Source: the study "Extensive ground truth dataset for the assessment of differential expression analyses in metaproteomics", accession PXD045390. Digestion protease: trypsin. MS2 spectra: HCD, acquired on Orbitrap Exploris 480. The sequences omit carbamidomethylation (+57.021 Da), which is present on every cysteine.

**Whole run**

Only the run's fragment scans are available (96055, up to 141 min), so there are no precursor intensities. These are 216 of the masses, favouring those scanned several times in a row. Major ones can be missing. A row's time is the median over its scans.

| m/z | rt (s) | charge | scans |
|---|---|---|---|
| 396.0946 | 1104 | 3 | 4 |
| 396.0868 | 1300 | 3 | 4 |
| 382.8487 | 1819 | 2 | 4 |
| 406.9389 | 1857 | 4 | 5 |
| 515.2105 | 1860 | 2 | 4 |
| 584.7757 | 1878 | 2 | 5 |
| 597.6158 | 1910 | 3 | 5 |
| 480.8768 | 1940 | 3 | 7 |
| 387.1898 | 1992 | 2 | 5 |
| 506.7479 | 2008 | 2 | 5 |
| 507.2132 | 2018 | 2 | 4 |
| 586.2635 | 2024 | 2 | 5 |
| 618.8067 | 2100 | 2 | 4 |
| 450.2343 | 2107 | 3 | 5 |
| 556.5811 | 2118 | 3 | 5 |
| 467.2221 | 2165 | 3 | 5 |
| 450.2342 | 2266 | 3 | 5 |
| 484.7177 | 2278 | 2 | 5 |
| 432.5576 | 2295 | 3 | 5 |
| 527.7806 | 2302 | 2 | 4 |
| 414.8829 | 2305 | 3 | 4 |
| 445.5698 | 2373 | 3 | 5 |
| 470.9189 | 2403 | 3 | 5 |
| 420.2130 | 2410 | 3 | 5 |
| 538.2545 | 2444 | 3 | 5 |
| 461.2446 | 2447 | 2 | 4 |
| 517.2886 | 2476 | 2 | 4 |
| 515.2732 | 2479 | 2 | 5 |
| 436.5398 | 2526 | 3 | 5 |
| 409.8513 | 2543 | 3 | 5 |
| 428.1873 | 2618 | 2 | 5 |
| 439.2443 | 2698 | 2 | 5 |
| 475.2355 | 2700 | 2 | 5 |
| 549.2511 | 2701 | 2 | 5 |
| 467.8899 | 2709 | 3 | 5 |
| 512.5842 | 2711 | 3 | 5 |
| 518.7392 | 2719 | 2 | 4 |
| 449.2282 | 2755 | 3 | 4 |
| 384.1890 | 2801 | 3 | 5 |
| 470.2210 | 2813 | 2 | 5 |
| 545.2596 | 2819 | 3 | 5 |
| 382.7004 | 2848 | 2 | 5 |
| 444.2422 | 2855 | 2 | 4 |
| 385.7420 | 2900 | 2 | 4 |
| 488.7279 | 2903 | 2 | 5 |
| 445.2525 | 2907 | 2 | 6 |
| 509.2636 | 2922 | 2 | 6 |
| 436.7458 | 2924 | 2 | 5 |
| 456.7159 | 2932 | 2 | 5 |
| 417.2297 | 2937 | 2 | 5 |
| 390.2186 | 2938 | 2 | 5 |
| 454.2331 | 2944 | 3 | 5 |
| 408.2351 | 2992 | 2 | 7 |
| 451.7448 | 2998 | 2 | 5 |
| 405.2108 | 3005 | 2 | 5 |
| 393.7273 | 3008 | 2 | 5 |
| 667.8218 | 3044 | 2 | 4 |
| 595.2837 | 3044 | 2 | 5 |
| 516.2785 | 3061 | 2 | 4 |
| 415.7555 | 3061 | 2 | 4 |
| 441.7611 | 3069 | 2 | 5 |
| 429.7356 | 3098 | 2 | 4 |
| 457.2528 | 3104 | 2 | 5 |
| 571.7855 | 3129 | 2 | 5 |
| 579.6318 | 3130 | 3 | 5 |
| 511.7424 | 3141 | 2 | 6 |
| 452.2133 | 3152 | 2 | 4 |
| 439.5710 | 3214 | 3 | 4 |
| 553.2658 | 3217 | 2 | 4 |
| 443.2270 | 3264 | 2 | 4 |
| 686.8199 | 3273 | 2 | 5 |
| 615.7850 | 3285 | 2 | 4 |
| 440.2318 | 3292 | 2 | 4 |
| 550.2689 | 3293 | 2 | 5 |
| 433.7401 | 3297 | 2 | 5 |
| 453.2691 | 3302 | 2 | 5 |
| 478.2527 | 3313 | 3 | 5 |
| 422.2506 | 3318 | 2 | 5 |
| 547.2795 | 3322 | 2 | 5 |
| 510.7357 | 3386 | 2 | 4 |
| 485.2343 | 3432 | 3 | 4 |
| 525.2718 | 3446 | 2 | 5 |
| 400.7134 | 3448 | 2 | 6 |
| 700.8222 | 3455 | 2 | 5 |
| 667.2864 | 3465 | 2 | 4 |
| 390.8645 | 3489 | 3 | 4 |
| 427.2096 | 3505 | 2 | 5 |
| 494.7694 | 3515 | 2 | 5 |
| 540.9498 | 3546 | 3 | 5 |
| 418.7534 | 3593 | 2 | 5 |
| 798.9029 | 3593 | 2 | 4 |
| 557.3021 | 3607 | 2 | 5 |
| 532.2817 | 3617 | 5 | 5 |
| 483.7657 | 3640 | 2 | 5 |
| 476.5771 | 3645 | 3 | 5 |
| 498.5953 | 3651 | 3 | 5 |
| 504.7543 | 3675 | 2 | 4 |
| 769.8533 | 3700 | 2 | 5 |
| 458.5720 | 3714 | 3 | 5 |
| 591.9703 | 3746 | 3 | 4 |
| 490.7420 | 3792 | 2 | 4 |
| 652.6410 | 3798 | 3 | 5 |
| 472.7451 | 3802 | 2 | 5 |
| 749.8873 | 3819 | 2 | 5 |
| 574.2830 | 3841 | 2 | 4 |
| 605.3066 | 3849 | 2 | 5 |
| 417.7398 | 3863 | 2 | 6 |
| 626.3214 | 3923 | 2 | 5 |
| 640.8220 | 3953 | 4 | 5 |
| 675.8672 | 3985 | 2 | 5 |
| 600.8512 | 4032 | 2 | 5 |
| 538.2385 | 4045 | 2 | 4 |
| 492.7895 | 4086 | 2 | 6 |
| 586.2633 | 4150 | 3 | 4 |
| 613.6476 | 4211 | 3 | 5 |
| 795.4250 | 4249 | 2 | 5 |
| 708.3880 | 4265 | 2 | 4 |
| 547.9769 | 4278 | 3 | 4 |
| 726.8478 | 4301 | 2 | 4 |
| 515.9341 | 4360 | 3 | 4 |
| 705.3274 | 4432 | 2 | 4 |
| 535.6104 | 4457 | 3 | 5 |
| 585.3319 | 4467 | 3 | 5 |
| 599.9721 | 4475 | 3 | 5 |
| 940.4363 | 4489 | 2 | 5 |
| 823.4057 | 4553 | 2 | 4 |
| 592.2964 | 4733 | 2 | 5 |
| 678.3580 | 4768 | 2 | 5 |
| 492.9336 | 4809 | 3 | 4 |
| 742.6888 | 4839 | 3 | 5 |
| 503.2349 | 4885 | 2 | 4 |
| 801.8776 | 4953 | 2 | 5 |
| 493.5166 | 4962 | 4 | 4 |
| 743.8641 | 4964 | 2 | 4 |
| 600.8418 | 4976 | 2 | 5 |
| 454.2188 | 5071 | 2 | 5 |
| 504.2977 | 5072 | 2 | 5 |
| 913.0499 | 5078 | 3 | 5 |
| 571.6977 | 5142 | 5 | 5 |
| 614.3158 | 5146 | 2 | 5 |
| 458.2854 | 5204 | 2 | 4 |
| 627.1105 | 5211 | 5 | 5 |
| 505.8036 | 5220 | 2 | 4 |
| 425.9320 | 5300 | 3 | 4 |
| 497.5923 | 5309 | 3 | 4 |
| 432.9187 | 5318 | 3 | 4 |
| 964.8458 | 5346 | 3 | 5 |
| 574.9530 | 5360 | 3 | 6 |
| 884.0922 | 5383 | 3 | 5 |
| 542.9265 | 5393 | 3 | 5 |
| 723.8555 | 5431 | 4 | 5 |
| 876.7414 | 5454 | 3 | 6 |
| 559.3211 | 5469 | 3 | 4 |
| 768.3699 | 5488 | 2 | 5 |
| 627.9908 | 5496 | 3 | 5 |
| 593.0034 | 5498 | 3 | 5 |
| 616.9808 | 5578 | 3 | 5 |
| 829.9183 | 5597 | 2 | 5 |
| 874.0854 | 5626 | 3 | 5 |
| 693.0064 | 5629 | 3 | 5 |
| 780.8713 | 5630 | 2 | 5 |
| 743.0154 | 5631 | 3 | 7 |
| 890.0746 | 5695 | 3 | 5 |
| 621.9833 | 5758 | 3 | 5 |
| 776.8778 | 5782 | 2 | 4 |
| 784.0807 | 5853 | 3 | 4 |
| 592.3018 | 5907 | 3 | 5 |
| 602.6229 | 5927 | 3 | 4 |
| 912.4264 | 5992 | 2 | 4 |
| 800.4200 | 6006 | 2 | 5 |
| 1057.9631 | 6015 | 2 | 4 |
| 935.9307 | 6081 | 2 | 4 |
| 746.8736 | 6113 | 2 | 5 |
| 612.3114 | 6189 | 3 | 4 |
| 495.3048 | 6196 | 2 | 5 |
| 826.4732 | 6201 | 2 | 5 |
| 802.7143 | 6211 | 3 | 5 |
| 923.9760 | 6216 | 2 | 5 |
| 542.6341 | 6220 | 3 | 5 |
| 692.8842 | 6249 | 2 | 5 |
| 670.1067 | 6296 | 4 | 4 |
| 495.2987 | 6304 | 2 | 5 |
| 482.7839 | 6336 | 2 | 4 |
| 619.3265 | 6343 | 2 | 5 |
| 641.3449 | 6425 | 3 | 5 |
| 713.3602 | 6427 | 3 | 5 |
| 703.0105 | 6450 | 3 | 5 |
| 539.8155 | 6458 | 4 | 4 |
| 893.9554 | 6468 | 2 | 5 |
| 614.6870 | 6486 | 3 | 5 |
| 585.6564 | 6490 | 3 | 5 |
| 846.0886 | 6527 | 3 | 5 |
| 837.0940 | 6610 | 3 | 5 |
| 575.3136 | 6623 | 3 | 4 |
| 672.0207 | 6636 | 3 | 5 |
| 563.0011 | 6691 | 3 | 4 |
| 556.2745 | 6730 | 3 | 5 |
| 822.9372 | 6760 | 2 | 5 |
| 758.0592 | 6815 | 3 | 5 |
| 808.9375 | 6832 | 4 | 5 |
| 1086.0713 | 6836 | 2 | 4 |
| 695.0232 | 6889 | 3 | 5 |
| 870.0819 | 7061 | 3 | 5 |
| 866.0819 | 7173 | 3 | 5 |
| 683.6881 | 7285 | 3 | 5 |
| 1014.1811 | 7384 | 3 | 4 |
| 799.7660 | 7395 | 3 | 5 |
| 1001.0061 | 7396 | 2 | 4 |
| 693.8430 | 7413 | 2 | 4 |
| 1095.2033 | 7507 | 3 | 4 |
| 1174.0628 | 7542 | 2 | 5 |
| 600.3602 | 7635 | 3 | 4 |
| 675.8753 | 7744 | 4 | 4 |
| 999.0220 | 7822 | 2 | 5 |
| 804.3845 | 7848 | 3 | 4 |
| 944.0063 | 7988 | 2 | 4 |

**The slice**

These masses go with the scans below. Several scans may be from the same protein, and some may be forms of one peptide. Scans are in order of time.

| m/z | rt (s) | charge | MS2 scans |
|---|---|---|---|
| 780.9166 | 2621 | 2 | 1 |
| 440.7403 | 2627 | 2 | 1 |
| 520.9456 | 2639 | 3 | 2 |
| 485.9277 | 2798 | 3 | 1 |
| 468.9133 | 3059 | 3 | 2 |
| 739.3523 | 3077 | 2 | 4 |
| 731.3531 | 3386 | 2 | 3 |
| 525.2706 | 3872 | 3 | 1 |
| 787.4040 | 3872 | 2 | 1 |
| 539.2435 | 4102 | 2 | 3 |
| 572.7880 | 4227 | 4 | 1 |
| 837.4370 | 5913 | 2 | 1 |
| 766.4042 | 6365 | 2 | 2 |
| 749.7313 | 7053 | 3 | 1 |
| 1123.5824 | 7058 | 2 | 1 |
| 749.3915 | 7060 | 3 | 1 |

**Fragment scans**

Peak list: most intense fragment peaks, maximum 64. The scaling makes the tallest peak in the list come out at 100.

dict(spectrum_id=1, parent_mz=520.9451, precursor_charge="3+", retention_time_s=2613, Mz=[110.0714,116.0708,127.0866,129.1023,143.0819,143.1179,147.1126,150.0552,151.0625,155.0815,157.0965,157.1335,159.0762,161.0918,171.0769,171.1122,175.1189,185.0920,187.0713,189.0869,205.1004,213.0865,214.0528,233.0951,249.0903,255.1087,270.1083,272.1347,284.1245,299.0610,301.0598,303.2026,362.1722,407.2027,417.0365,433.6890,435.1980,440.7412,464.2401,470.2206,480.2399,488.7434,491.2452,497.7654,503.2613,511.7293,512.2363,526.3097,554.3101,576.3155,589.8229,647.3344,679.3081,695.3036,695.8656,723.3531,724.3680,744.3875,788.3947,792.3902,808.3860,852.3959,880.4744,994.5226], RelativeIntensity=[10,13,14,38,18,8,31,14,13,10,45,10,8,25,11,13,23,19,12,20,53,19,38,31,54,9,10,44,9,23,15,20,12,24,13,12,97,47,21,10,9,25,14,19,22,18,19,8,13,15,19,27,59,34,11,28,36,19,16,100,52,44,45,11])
Assignment: LGPDALNPGSQAHKR 99%
From: Energy-dependent translational throttle protein EttA (ettA, Q1ME07, Rhizobium johnstonii)
Peak identities: 440.74 [y8^2], 880.47 [y8], 724.37 [y14^2], 647.33 [y12^2], 175.12 [y1], 589.82 [y11^2], 497.77 [y9^2], 171.11 [b2], 554.31 [y10^2], 994.52 [y9], 695.87 [y13^2], 110.07 [imm. H], 143.12 [a2]
Likely also present: TM[Oxidation]LGMSQEK, charge 2, m/z 520.74; its peaks: 147.11 [y1], 249.09 [b2], 362.17 [b3], 491.25 [y4], 679.31 [y6], 792.39 [y7]

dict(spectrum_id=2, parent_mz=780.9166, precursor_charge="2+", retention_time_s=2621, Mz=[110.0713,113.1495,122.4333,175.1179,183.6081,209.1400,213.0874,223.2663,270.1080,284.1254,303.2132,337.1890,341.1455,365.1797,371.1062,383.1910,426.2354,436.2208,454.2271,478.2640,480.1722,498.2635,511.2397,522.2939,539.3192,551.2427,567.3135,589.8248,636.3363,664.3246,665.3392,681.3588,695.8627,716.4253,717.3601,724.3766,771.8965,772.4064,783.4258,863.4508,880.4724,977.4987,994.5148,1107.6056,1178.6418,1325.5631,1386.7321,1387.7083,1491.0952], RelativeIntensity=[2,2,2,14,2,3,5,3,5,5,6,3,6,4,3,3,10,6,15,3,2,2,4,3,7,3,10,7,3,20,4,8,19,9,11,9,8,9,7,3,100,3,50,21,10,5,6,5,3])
The same neutral mass as scan 1, at another charge and at about the same time. Shared peaks include scan 1's y1, y8, y9, y11^2, y13^2 and y14^2.
Assignment: LGPDALNPGSQAHKR 99%
From: Energy-dependent translational throttle protein EttA (ettA, Q1ME07, Rhizobium johnstonii)
Peak identities: 880.47 [y8], 994.51 [y9], 1107.61 [y10], 664.32 [b7-NH3], 695.86 [y13^2], 454.23 [b5], 175.12 [y1], 426.24 [a5], 1178.64 [y11], 567.31 [b6], 772.41 [precursor-NH3^2], 724.38 [y14^2], 681.36 [b7], 771.90 [precursor-H2O^2], 589.82 [y11^2], 783.43 [y7], 539.32 [a6], 1386.73 [b14], 303.21 [y2], 436.22 [b5-H2O], 341.15 [GPDA internal], 284.13 [PDA internal], 213.09 [PD internal], 270.11 [GPD internal], 365.18 [b4-H2O], 977.50 [y9-NH3], 863.45 [y8-NH3], 383.19 [b4], 110.07 [imm. H]

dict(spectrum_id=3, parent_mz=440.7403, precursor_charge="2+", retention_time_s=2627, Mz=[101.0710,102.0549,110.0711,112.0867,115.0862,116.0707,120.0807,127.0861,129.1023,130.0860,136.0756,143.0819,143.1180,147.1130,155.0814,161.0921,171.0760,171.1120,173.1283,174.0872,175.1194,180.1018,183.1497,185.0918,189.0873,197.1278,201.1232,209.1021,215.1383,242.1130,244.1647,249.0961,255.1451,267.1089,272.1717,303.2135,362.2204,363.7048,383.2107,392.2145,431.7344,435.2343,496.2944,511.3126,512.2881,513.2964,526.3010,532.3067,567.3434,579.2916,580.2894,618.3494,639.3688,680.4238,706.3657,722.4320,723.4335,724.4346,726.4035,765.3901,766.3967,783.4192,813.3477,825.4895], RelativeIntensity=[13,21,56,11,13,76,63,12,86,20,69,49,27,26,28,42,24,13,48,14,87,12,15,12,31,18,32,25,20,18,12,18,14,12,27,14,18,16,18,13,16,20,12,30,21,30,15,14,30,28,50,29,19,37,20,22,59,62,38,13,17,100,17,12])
Compared with scan 2, this peptide measures about 680.35 Da lighter. The peaks in common include scan 2's y1, y2 and y7. Shifted by that mass: that scan's b14 to 706.37 (b7 here).
Assignment: PGSQAHKR 99%
From: Energy-dependent translational throttle protein EttA (ettA, Q1ME07, Rhizobium johnstonii)
Peak identities: 783.42 [y7], 175.12 [y1], 110.07 [imm. H], 726.40 [y6], 511.31 [y4], 155.08 [b2], 706.37 [b7], 639.37 [y5], 383.21 [y7-H2O^2], 242.11 [b3], 766.40 [y7-NH3], 431.73 [precursor-H2O^2], 363.70 [y6^2], 303.21 [y2], 101.07 [imm. Q], 392.21 [y7^2], 127.09 [a2], 112.09 [imm. R-NH3]

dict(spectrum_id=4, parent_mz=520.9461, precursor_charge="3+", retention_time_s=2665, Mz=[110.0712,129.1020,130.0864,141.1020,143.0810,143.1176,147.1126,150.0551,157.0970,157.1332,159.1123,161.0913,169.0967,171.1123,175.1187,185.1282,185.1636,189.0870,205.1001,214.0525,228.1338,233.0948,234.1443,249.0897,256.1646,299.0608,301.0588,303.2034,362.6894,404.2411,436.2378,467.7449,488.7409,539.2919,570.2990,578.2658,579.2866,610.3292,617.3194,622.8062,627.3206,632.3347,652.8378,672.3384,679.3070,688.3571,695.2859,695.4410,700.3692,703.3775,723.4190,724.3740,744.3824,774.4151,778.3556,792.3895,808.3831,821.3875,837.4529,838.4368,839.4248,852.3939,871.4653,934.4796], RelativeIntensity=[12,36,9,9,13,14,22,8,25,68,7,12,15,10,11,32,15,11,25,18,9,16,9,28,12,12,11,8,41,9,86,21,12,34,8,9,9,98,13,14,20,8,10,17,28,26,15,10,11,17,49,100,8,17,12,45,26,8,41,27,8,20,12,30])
Assignment: RLGPDALNPGSQAHK 99%
From: Energy-dependent translational throttle protein EttA (ettA, Q1ME07, Rhizobium johnstonii)
Peak identities: 724.37 [y7], 610.33 [b6], 723.42 [b7], 362.69 [y7^2], 837.45 [b8], 129.10 [y1-H2O], 539.29 [b5], 934.48 [y9-NH3], 147.11 [y1], 467.74 [y9-NH3^2], 627.32 [y6], 110.07 [imm. H], 130.09 [y1-NH3], 578.27 [PGSQAH internal], 570.30 [y5], 821.39 [y8-NH3]

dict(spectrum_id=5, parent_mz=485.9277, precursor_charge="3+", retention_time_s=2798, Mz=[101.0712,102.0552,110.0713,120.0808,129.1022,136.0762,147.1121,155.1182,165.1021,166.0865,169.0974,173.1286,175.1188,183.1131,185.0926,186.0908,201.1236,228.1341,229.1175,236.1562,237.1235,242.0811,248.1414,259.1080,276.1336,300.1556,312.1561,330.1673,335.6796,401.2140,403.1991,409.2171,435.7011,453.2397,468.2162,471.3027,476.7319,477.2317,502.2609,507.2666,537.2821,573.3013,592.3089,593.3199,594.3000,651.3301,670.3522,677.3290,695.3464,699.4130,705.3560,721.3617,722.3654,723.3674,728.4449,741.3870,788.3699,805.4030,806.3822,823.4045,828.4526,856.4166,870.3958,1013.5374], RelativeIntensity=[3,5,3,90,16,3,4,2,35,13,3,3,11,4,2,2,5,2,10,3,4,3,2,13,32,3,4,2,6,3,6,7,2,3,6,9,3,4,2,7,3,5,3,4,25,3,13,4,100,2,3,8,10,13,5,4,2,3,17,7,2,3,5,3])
Assignment: unknown
A peptide near this m/z would explain some peaks: FQTGQSFR, charge 2, m/z 485.74; its peaks: 175.12 [y1], 276.13 [b2], 409.22 [y3], 537.28 [y4], 594.30 [y5], 695.35 [y6], 823.40 [y7]

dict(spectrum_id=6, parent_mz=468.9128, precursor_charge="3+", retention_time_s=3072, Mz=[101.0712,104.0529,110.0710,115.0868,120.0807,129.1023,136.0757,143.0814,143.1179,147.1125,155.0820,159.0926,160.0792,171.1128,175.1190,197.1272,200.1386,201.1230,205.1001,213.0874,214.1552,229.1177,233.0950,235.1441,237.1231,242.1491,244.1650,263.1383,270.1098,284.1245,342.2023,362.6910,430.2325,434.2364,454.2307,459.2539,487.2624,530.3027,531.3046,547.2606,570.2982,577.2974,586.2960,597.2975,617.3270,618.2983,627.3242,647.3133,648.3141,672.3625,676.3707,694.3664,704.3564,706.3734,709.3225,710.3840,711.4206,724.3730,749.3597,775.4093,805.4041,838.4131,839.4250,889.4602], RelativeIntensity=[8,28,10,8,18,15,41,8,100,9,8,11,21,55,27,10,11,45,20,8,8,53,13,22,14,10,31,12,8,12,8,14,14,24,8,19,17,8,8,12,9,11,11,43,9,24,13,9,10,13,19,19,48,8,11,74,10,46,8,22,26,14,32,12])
Compared with scan 1, this peptide measures about 156.10 Da lighter. Shared peaks include that scan's b2. Moved by the same mass, divided by the ion's charge: that scan's y8 to 724.37 (y7 here), y8^2 to 362.69 (y7^2 here), y9 to 838.41 (y8 here).
Assignment: LGPDALNPGSQAHK 99%
From: Energy-dependent translational throttle protein EttA (ettA, Q1ME07, Rhizobium johnstonii)
Peak identities: 143.12 [a2], 171.11 [b2], 724.37 [y7], 129.10 [y1-H2O], 362.69 [y7^2], 838.41 [y8], 627.32 [y6], 284.12 [PDA internal], 110.07 [imm. H], 147.11 [y1], 570.30 [y5], 454.23 [b5], 270.11 [GPD internal], 101.07 [imm. Q]

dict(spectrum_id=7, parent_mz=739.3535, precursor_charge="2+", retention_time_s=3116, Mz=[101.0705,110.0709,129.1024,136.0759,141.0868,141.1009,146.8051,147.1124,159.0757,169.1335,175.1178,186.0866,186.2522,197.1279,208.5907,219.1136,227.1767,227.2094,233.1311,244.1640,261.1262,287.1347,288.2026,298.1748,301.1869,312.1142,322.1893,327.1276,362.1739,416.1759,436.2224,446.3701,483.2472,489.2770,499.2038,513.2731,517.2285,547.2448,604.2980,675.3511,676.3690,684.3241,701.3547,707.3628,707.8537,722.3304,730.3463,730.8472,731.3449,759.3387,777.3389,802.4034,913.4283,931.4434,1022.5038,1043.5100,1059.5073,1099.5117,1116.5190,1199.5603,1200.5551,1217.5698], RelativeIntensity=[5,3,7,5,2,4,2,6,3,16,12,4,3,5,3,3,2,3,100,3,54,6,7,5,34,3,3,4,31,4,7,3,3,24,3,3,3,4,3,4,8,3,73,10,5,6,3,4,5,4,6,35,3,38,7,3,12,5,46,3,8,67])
Assignment: M[Oxidation]ITGQETPDGGSIR 99%
From: Energy-dependent translational throttle protein EttA (ettA, Q1ME07, Rhizobium johnstonii)
Peak identities: 233.13 [a2], 701.35 [y7], 1217.57 [y12], 261.13 [b2], 1116.52 [y11], 931.44 [y9], 802.40 [y8], 362.17 [b3], 489.28 [y5], 175.12 [y1], 1059.51 [y10], 1200.56 [y12-NH3], 288.20 [y2], 287.13 [TGQ internal], 777.34 [b7], 731.34 [precursor-NH3^2 M+1], 101.07 [imm. Q], 1099.51 [y11-NH3], 197.13 [b2-CH4SO], 298.17 [b3-CH4SO], 547.24 [b5], 327.13 [PDGG internal], 416.18 [TGQE internal], 730.85 [precursor-NH3^2], 186.09 [GQ internal], 759.34 [b7-H2O], 684.32 [y7-NH3], 1199.56 [y12-H2O], 913.43 [y9-H2O], 730.35 [precursor-H2O^2], 604.30 [y6], 159.08 [TG internal]

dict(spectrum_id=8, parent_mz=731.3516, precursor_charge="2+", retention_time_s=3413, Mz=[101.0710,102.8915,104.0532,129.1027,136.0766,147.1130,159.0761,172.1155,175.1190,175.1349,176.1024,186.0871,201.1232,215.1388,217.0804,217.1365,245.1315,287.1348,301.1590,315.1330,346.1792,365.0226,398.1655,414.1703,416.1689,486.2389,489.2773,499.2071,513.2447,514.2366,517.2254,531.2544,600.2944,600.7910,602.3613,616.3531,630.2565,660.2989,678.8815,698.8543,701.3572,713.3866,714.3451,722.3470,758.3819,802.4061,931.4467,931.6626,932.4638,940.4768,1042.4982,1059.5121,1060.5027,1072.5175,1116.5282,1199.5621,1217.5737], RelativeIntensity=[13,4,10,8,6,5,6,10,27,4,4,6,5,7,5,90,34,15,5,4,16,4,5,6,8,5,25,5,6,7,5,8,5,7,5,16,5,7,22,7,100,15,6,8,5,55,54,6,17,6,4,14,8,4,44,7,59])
Against scan 7, the neutral mass is about 16.00 Da lighter. Shared peaks include scan 7's y1, y5, y7, y8, y9, y10, y11 and y12. Moved by the same mass: scan 7's b3 to 346.18, b5 to 531.25.
Assignment: MITGQETPDGGSIR 99%
From: Energy-dependent translational throttle protein EttA (ettA, Q1ME07, Rhizobium johnstonii)
Peak identities: 701.36 [y7], 217.14 [a2], 1217.57 [y12], 802.41 [y8], 931.45 [y9], 1116.53 [y11], 245.13 [b2], 175.12 [y1], 489.28 [y5], 346.18 [b3], 287.13 [TGQ internal], 1059.51 [y10], 101.07 [imm. Q], 104.05 [imm. M], 531.25 [b5], 722.35 [precursor-H2O^2], 514.24 [b5-NH3], 215.14 [IT internal], 660.30 [b6], 1199.56 [y12-H2O], 513.24 [b5-H2O], 159.08 [TG internal], 186.09 [GQ internal], 201.12 [SI internal]

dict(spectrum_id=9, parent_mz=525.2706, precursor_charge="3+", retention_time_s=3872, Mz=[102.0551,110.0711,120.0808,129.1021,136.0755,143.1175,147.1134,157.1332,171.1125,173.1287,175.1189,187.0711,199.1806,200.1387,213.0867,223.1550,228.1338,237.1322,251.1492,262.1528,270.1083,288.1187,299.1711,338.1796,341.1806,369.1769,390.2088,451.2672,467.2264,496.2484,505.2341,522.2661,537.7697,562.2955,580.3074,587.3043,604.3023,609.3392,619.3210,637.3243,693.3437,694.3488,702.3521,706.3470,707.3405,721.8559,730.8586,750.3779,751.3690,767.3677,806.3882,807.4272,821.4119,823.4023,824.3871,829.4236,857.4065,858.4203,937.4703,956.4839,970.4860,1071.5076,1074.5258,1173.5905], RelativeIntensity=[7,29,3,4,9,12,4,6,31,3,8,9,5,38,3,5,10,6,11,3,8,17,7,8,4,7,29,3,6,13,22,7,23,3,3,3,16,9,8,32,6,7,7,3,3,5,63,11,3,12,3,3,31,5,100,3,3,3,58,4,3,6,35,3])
Assignment: IGETVHLGYVDQSR 99%
From: Energy-dependent translational throttle protein EttA (ettA, Q1ME07, Rhizobium johnstonii)
Peak identities: 824.39 [y7], 730.86 [y13^2], 937.47 [y8], 1074.53 [y9], 637.32 [b6], 171.11 [b2], 110.07 [imm. H], 390.21 [y3], 537.77 [y9^2], 505.23 [y4], 288.12 [GET internal], 604.30 [y5], 767.37 [y6], 143.12 [a2], 251.15 [HL internal], 187.07 [GE internal], 136.08 [imm. Y], 338.18 [TVH internal], 619.32 [b6-H2O], 270.11 [GET-H2O internal], 175.12 [y1], 702.35 [y12^2], 102.06 [imm. E], 693.34 [y12-H2O^2], 467.23 [ETVH internal], 237.13 [VH internal], 223.16 [HL-CO internal], 721.86 [y13-H2O^2], 806.39 [y7-H2O], 451.27 [TVHL internal], 262.15 [y2], 970.49 [b9], 807.43 [b8], 587.30 [y10^2], 1173.59 [y10]

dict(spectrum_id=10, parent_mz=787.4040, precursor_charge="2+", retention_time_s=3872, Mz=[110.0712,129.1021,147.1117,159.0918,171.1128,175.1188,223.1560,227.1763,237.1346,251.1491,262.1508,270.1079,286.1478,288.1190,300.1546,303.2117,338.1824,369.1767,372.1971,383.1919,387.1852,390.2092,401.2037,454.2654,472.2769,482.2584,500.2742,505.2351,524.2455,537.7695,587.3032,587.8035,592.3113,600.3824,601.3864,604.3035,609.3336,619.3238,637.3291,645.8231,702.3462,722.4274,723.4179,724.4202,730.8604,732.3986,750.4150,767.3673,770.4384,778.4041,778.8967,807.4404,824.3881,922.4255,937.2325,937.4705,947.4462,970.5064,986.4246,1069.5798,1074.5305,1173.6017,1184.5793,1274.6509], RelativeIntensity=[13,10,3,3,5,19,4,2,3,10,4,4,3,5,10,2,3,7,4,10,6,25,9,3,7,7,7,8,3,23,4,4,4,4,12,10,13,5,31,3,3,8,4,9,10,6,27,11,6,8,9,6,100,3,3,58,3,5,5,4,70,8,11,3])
The same neutral mass as scan 9, at another charge and at about the same time. The peaks in common include that scan's y7, y8, y9, y9^2, y10, y10^2, y12^2 and y13^2.
Assignment: IGETVHLGYVDQSR 99%
From: Energy-dependent translational throttle protein EttA (ettA, Q1ME07, Rhizobium johnstonii)
Peak identities: 824.39 [y7], 1074.53 [y9], 937.47 [y8], 637.33 [b6], 750.42 [b7], 390.21 [y3], 537.77 [y9^2], 175.12 [y1], 609.33 [a6], 110.07 [imm. H], 767.37 [y6], 251.15 [HL internal], 383.19 [b4-H2O], 730.86 [y13^2], 604.30 [y5], 300.15 [b3], 401.20 [b4], 1173.60 [y10], 778.40 [precursor-H2O^2], 505.24 [y4], 482.26 [b5-H2O], 472.28 [a5], 500.27 [b5], 387.19 [GETV internal], 807.44 [b8], 732.40 [b7-H2O], 171.11 [b2], 288.12 [GET internal], 619.32 [b6-H2O], 970.51 [b9], 223.16 [HL-CO internal], 270.11 [GET-H2O internal], 587.80 [y10^2 M+1], 587.30 [y10^2], 262.15 [y2], 372.20 [y3-H2O], 338.18 [TVH internal], 237.13 [VH internal], 702.35 [y12^2], 1274.65 [y11]

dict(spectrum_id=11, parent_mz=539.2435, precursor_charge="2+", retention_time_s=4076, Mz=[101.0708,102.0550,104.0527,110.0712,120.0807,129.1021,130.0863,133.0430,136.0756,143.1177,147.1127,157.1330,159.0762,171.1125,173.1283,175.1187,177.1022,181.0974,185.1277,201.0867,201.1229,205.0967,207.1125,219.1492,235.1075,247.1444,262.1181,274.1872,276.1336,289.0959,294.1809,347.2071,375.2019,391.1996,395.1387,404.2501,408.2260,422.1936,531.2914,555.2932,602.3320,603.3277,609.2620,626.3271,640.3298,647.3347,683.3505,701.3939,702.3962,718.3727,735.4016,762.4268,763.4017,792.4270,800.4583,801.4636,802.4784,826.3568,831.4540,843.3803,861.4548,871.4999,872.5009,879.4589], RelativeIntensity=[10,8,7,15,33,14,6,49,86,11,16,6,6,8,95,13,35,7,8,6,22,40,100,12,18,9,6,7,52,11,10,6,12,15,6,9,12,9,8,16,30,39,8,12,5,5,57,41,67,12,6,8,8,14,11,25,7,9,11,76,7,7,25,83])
Assignment: AYCGAFNFK 99%
From: Energy-dependent translational throttle protein EttA (ettA, Q1ME07, Rhizobium johnstonii)
Peak identities: 207.11 [a2], 136.08 [imm. Y], 843.38 [y7], 683.35 [y6], 133.04 [imm. C(cam)], 120.08 [imm. F], 235.11 [b2], 555.29 [y4], 147.11 [y1], 391.20 [y3-NH3], 129.10 [y1-H2O], 626.33 [y5], 408.23 [y3], 289.10 [CGA internal], 294.18 [y2], 826.36 [y7-NH3], 422.19 [y7^2], 130.09 [y1-NH3], 395.14 [b3]
Likely also present: GFAVVAQEVR, charge 2, m/z 538.30; its peaks: 175.12 [y1], 205.10 [b2], 274.19 [y2], 276.13 [b3], 375.20 [b4], 531.29 [y4], 701.39 [y6], 800.46 [y7], 871.50 [y8]

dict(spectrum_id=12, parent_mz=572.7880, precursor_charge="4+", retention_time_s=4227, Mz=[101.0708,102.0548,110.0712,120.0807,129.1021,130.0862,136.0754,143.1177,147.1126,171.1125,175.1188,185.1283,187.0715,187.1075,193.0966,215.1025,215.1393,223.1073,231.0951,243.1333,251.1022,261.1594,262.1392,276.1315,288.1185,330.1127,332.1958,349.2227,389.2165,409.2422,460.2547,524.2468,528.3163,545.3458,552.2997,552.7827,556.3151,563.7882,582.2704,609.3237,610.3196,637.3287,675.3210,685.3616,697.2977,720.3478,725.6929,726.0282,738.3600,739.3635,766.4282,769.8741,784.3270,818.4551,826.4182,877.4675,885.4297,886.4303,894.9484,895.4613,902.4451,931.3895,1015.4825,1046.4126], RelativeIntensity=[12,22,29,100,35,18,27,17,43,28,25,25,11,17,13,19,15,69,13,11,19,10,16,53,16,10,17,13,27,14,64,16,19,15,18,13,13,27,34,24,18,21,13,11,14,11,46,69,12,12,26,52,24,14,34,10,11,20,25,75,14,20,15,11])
Relative to scan 10, the neutral mass is about 714.33 Da heavier. The peaks in common include that scan's b2 and b6. Moved by the same mass, divided by the ion's charge: scan 10's y9^2 to 894.95 (y16^2 here).
Assignment: IGETVHLGYVDQSRDTLAADK 90%
From: Energy-dependent translational throttle protein EttA (ettA, Q1ME07, Rhizobium johnstonii)
Peak identities: 726.03 [y20^3 M+1], 769.87 [y14^2], 725.69 [y20^3], 147.11 [y1], 129.10 [y1-H2O], 826.42 [y15^2], 110.07 [imm. H], 171.11 [b2], 136.08 [imm. Y], 894.95 [y16^2], 102.05 [imm. E], 637.33 [b6], 886.43 [b16^2], 130.09 [y1-NH3], 143.12 [a2], 288.12 [GET internal], 262.14 [y2], 552.78 [y10^2], 101.07 [imm. Q]
Likely also present: EEFEGYLEK, charge 2, m/z 572.26; its peaks: 552.30 [y4], 609.32 [y5], 738.36 [y6], 885.43 [y7]

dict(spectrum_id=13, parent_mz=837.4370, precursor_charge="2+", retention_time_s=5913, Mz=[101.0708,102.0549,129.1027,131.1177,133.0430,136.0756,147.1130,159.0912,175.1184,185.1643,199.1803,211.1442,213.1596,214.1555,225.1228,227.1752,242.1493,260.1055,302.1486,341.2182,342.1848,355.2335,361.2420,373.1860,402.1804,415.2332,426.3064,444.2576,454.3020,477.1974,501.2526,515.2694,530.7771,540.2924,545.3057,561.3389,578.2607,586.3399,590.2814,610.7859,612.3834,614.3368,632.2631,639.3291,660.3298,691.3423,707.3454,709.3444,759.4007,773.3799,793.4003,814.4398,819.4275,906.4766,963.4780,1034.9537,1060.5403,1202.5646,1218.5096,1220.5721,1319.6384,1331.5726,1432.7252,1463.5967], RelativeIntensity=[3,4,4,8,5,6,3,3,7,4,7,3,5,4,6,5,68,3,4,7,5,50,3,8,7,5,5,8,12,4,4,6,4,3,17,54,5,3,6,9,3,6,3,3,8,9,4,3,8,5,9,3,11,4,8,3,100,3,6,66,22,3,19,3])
Assignment: IQLVCPGFVDTPATR 99%
From: Short-chain dehydrogenase/oxiroreductase (RL1981, Q1MHT7, Rhizobium johnstonii)
Peak identities: 1060.54 [y10], 242.15 [b2], 1220.57 [y11], 355.23 [b3], 1319.64 [y12], 1432.73 [y13], 545.31 [y5], 454.30 [b4], 610.79 [y11^2], 963.48 [y9], 759.40 [y7], 660.33 [y6], 444.26 [y4], 175.12 [y1], 341.22 [QLV internal], 225.12 [b2-NH3], 614.34 [b5], 133.04 [imm. C(cam)], 213.16 [LV internal], 426.31 [a4], 906.48 [y8], 302.15 [PGF internal], 185.16 [LV-CO internal], 530.78 [y10^2], 214.16 [a2], 101.07 [imm. Q], 260.11 [VC internal], 586.34 [a5], 1202.56 [y11-H2O]

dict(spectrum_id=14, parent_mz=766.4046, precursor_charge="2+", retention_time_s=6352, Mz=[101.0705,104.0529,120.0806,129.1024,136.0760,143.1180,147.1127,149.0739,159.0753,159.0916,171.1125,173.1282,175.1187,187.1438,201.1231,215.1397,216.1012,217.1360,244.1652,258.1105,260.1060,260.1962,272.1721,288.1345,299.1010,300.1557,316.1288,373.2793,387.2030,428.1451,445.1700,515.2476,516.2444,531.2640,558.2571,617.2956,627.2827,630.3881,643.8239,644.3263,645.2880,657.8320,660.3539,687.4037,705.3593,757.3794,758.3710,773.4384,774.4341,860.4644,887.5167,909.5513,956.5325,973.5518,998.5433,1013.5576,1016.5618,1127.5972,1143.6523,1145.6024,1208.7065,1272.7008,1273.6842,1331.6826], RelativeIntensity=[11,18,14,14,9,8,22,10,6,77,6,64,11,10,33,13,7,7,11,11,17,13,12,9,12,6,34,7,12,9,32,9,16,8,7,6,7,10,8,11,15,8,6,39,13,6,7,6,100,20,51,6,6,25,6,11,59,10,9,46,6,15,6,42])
Assignment: TVWEEISGGAEIIK 99%
From: Energy-dependent translational throttle protein EttA (ettA, Q1ME07, Rhizobium johnstonii)
Peak identities: 774.43 [y8], 159.09 [imm. W], 173.13 [a2], 1016.56 [y10], 887.52 [y9], 1145.60 [y11], 1331.68 [y12], 687.40 [y7], 316.13 [WE internal], 201.12 [b2], 445.17 [WEE internal], 147.11 [y1], 516.24 [b4], 645.29 [b5], 129.10 [y1-H2O], 260.20 [y2], 387.20 [b3], 258.11 [GAE internal], 1127.60 [y11-H2O], 288.13 [WE-CO internal], 657.83 [y12-NH3^2], 373.28 [y3], 627.28 [b5-H2O], 758.37 [b6], 558.26 [WEEI internal], 998.54 [y10-H2O], 617.30 [a5]

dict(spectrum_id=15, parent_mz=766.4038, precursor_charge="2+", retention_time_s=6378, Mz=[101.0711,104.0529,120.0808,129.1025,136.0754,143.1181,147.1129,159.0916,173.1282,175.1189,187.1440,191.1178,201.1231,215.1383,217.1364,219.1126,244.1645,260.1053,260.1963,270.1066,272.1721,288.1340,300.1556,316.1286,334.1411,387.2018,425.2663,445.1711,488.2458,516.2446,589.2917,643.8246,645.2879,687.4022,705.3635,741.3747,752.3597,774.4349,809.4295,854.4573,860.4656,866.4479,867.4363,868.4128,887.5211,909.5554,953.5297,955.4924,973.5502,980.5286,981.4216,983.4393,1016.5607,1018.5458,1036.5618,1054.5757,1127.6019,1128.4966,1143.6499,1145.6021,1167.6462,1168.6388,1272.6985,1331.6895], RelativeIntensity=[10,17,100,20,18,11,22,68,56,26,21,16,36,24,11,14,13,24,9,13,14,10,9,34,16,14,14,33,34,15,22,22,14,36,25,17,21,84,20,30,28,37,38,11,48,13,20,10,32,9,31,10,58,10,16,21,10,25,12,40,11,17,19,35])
The same precursor as scan 14 and at about the same time. Recurring here: scan 14's y1, y2, y7, y8, y9, y10, y11 and y12.
Assignment: TVWEEISGGAEIIK 99%
From: Energy-dependent translational throttle protein EttA (ettA, Q1ME07, Rhizobium johnstonii)
Peak identities: 774.43 [y8], 159.09 [imm. W], 1016.56 [y10], 173.13 [a2], 887.52 [y9], 1145.60 [y11], 201.12 [b2], 687.40 [y7], 1331.69 [y12], 445.17 [WEE internal], 147.11 [y1], 129.10 [y1-H2O], 516.24 [b4], 645.29 [b5], 387.20 [b3], 1127.60 [y11-H2O], 260.20 [y2]

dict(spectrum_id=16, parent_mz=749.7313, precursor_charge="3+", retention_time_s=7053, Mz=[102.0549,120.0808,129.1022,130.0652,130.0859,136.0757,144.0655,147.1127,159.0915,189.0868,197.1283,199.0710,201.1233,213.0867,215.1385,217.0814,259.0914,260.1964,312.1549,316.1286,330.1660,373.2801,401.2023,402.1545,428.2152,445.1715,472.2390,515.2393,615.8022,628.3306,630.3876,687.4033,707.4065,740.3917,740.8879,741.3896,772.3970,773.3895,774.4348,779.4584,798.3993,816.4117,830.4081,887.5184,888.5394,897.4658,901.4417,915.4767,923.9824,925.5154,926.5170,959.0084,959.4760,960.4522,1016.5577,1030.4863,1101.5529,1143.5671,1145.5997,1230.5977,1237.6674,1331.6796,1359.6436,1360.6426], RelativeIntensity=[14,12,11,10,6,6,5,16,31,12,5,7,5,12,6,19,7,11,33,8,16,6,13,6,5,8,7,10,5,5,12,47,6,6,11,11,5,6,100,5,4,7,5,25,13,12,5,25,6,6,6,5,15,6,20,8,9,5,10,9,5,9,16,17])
Assignment: DTLAADKTVWEEISGGAEIIK at M+1 90%
From: Energy-dependent translational throttle protein EttA (ettA, Q1ME07, Rhizobium johnstonii)
Peak identities: 774.43 [y8], 687.40 [y7], 312.15 [b3-H2O], 159.09 [imm. W], 915.48 [b9], 887.52 [y9], 1016.56 [y10], 217.08 [b2], 1360.64 [b12 M+1], 330.17 [b3], 147.11 [y1], 1359.64 [b12], 102.05 [imm. E], 401.20 [b4], 189.09 [a2], 897.47 [b9-H2O], 129.10 [y1-H2O], 260.20 [y2], 1145.60 [y11], 1101.55 [b10], 1331.68 [y12], 1230.60 [b11], 445.17 [WEE internal], 316.13 [WE internal], 259.09 [EE internal], 816.41 [b8], 199.07 [b2-H2O], 472.24 [b5], 215.14 [TL internal], 130.09 [y1-NH3], 373.28 [y3], 201.12 [TV internal], 959.01 [y18^2], 615.80 [b11^2], 197.13 [TL-H2O internal], 798.40 [b8-H2O]

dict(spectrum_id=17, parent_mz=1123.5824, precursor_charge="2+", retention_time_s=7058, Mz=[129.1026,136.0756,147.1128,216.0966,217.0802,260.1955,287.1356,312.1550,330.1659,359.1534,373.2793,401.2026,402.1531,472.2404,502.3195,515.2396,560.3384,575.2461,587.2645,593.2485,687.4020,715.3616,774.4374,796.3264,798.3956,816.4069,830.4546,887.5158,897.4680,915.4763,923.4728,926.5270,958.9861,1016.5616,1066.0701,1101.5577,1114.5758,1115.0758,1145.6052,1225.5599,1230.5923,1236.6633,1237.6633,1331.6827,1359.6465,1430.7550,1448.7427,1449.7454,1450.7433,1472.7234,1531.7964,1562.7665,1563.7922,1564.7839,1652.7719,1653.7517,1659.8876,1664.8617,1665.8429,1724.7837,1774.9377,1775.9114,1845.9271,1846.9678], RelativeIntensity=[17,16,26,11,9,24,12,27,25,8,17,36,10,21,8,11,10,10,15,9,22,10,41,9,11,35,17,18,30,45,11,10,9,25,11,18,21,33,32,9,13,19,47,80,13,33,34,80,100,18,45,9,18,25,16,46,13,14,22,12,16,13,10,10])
Against scan 14, the neutral mass is about 714.36 Da heavier. Recurring here: that scan's y2, y3, y7, y8, y9, y10, y11 and y12. Shifted by that mass: that scan's b2 to 915.48 (b9 here), b3 to 1101.56 (b10 here), b4 to 1230.59 (b11 here), b5 to 1359.65 (b12 here), b6 to 1472.72 (b13 here).
Assignment: DTLAADKTVWEEISGGAEIIK 99%
From: Energy-dependent translational throttle protein EttA (ettA, Q1ME07, Rhizobium johnstonii)
Peak identities: 1331.68 [y12], 1531.80 [y14], 915.48 [b9], 774.44 [y8], 401.20 [b4], 816.41 [b8], 1115.08 [precursor-NH3^2], 1430.76 [y13], 1145.61 [y11], 897.47 [b9-H2O], 312.16 [b3-H2O], 147.11 [y1], 330.17 [b3], 1016.56 [y10], 260.20 [y2], 687.40 [y7], 1114.58 [precursor-H2O^2], 472.24 [b5], 887.52 [y9], 1472.72 [b13], 1101.56 [b10], 830.45 [y15^2], 129.10 [y1-H2O], 373.28 [y3], 1774.94 [y16], 587.26 [b6], 1359.65 [b12], 1659.89 [y15], 1230.59 [b11], 1066.07 [y20^2], 923.47 [y17^2], 798.40 [b8-H2O], 715.36 [b7], 1845.93 [y17], 217.08 [b2], 958.99 [y18^2], 502.32 [y4]
Likely also present: YMSGAATNPDPDVFAFAAATVK, charge 2, m/z 1122.53; its peaks: 560.34 [y6], 796.33 [b8], 1236.66 [y12], 1448.74 [y14]

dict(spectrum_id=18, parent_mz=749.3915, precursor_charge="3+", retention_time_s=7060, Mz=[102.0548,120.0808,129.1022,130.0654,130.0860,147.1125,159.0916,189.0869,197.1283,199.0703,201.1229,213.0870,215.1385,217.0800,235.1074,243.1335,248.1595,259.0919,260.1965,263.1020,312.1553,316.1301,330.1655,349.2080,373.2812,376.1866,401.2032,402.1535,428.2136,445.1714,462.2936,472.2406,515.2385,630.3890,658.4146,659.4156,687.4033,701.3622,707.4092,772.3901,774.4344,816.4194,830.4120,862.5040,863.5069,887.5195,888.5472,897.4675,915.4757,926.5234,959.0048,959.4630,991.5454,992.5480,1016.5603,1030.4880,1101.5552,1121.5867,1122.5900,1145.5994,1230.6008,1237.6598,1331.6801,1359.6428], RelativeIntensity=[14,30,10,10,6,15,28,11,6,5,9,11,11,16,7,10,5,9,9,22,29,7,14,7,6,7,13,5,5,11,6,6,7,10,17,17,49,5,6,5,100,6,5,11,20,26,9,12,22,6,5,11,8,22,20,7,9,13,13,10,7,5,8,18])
Same neutral mass as scan 17, in a different charge state and at about the same time. Recurring here: scan 17's y3, y7, y8, y9, y10, y11, y12 and y18^2.
Assignment: DTLAADKTVWEEISGGAEIIK 99%
From: Energy-dependent translational throttle protein EttA (ettA, Q1ME07, Rhizobium johnstonii)
Peak identities: 774.43 [y8], 687.40 [y7], 312.16 [b3-H2O], 159.09 [imm. W], 887.52 [y9], 915.48 [b9], 1016.56 [y10], 1359.64 [b12], 217.08 [b2], 147.11 [y1], 102.05 [imm. E], 330.17 [b3], 401.20 [b4], 897.47 [b9-H2O], 189.09 [a2], 445.17 [WEE internal], 215.14 [TL internal], 243.13 [EI internal], 129.10 [y1-H2O], 1145.60 [y11], 260.20 [y2], 1101.56 [b10], 201.12 [TV internal], 259.09 [EE internal], 1331.68 [y12], 1230.60 [b11], 316.13 [WE internal], 373.28 [y3], 130.09 [y1-NH3], 472.24 [b5], 197.13 [TL-H2O internal], 199.07 [b2-H2O], 959.00 [y18^2]

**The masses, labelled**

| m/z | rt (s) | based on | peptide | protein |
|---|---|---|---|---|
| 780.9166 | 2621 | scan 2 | LGPDALNPGSQAHKR | ettA |
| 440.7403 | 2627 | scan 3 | PGSQAHKR | ettA |
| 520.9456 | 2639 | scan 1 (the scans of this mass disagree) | LGPDALNPGSQAHKR | ettA |
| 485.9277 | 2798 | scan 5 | unknown | - |
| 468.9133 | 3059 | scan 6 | LGPDALNPGSQAHK | ettA |
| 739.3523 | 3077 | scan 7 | M[Oxidation]ITGQETPDGGSIR | ettA |
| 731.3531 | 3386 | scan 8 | MITGQETPDGGSIR | ettA |
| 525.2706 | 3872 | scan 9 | IGETVHLGYVDQSR | ettA |
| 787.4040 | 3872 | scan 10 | IGETVHLGYVDQSR | ettA |
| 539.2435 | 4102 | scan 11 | AYCGAFNFK | ettA |
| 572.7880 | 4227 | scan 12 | IGETVHLGYVDQSRDTLAADK | ettA |
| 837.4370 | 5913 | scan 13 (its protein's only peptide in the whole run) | IQLVCPGFVDTPATR | Short-chain dehydrogenase/oxiroreductase (Q1MHT7) (rests on one peptide) |
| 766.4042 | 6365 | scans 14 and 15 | TVWEEISGGAEIIK | ettA |
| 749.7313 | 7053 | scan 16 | DTLAADKTVWEEISGGAEIIK at M+1 | ettA |
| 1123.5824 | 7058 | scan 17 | DTLAADKTVWEEISGGAEIIK | ettA |
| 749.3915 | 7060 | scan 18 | DTLAADKTVWEEISGGAEIIK | ettA |

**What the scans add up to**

- Scans 1, 2, 3, 4, 6, 7, 8, 9, 10, 11, 12, 14, 15, 16, 17 and 18: 10 peptides of Energy-dependent translational throttle protein EttA (ettA, Q1ME07, Rhizobium johnstonii). These scans cover residues 362-410, 420-428 and 531-546 of its 549 residues.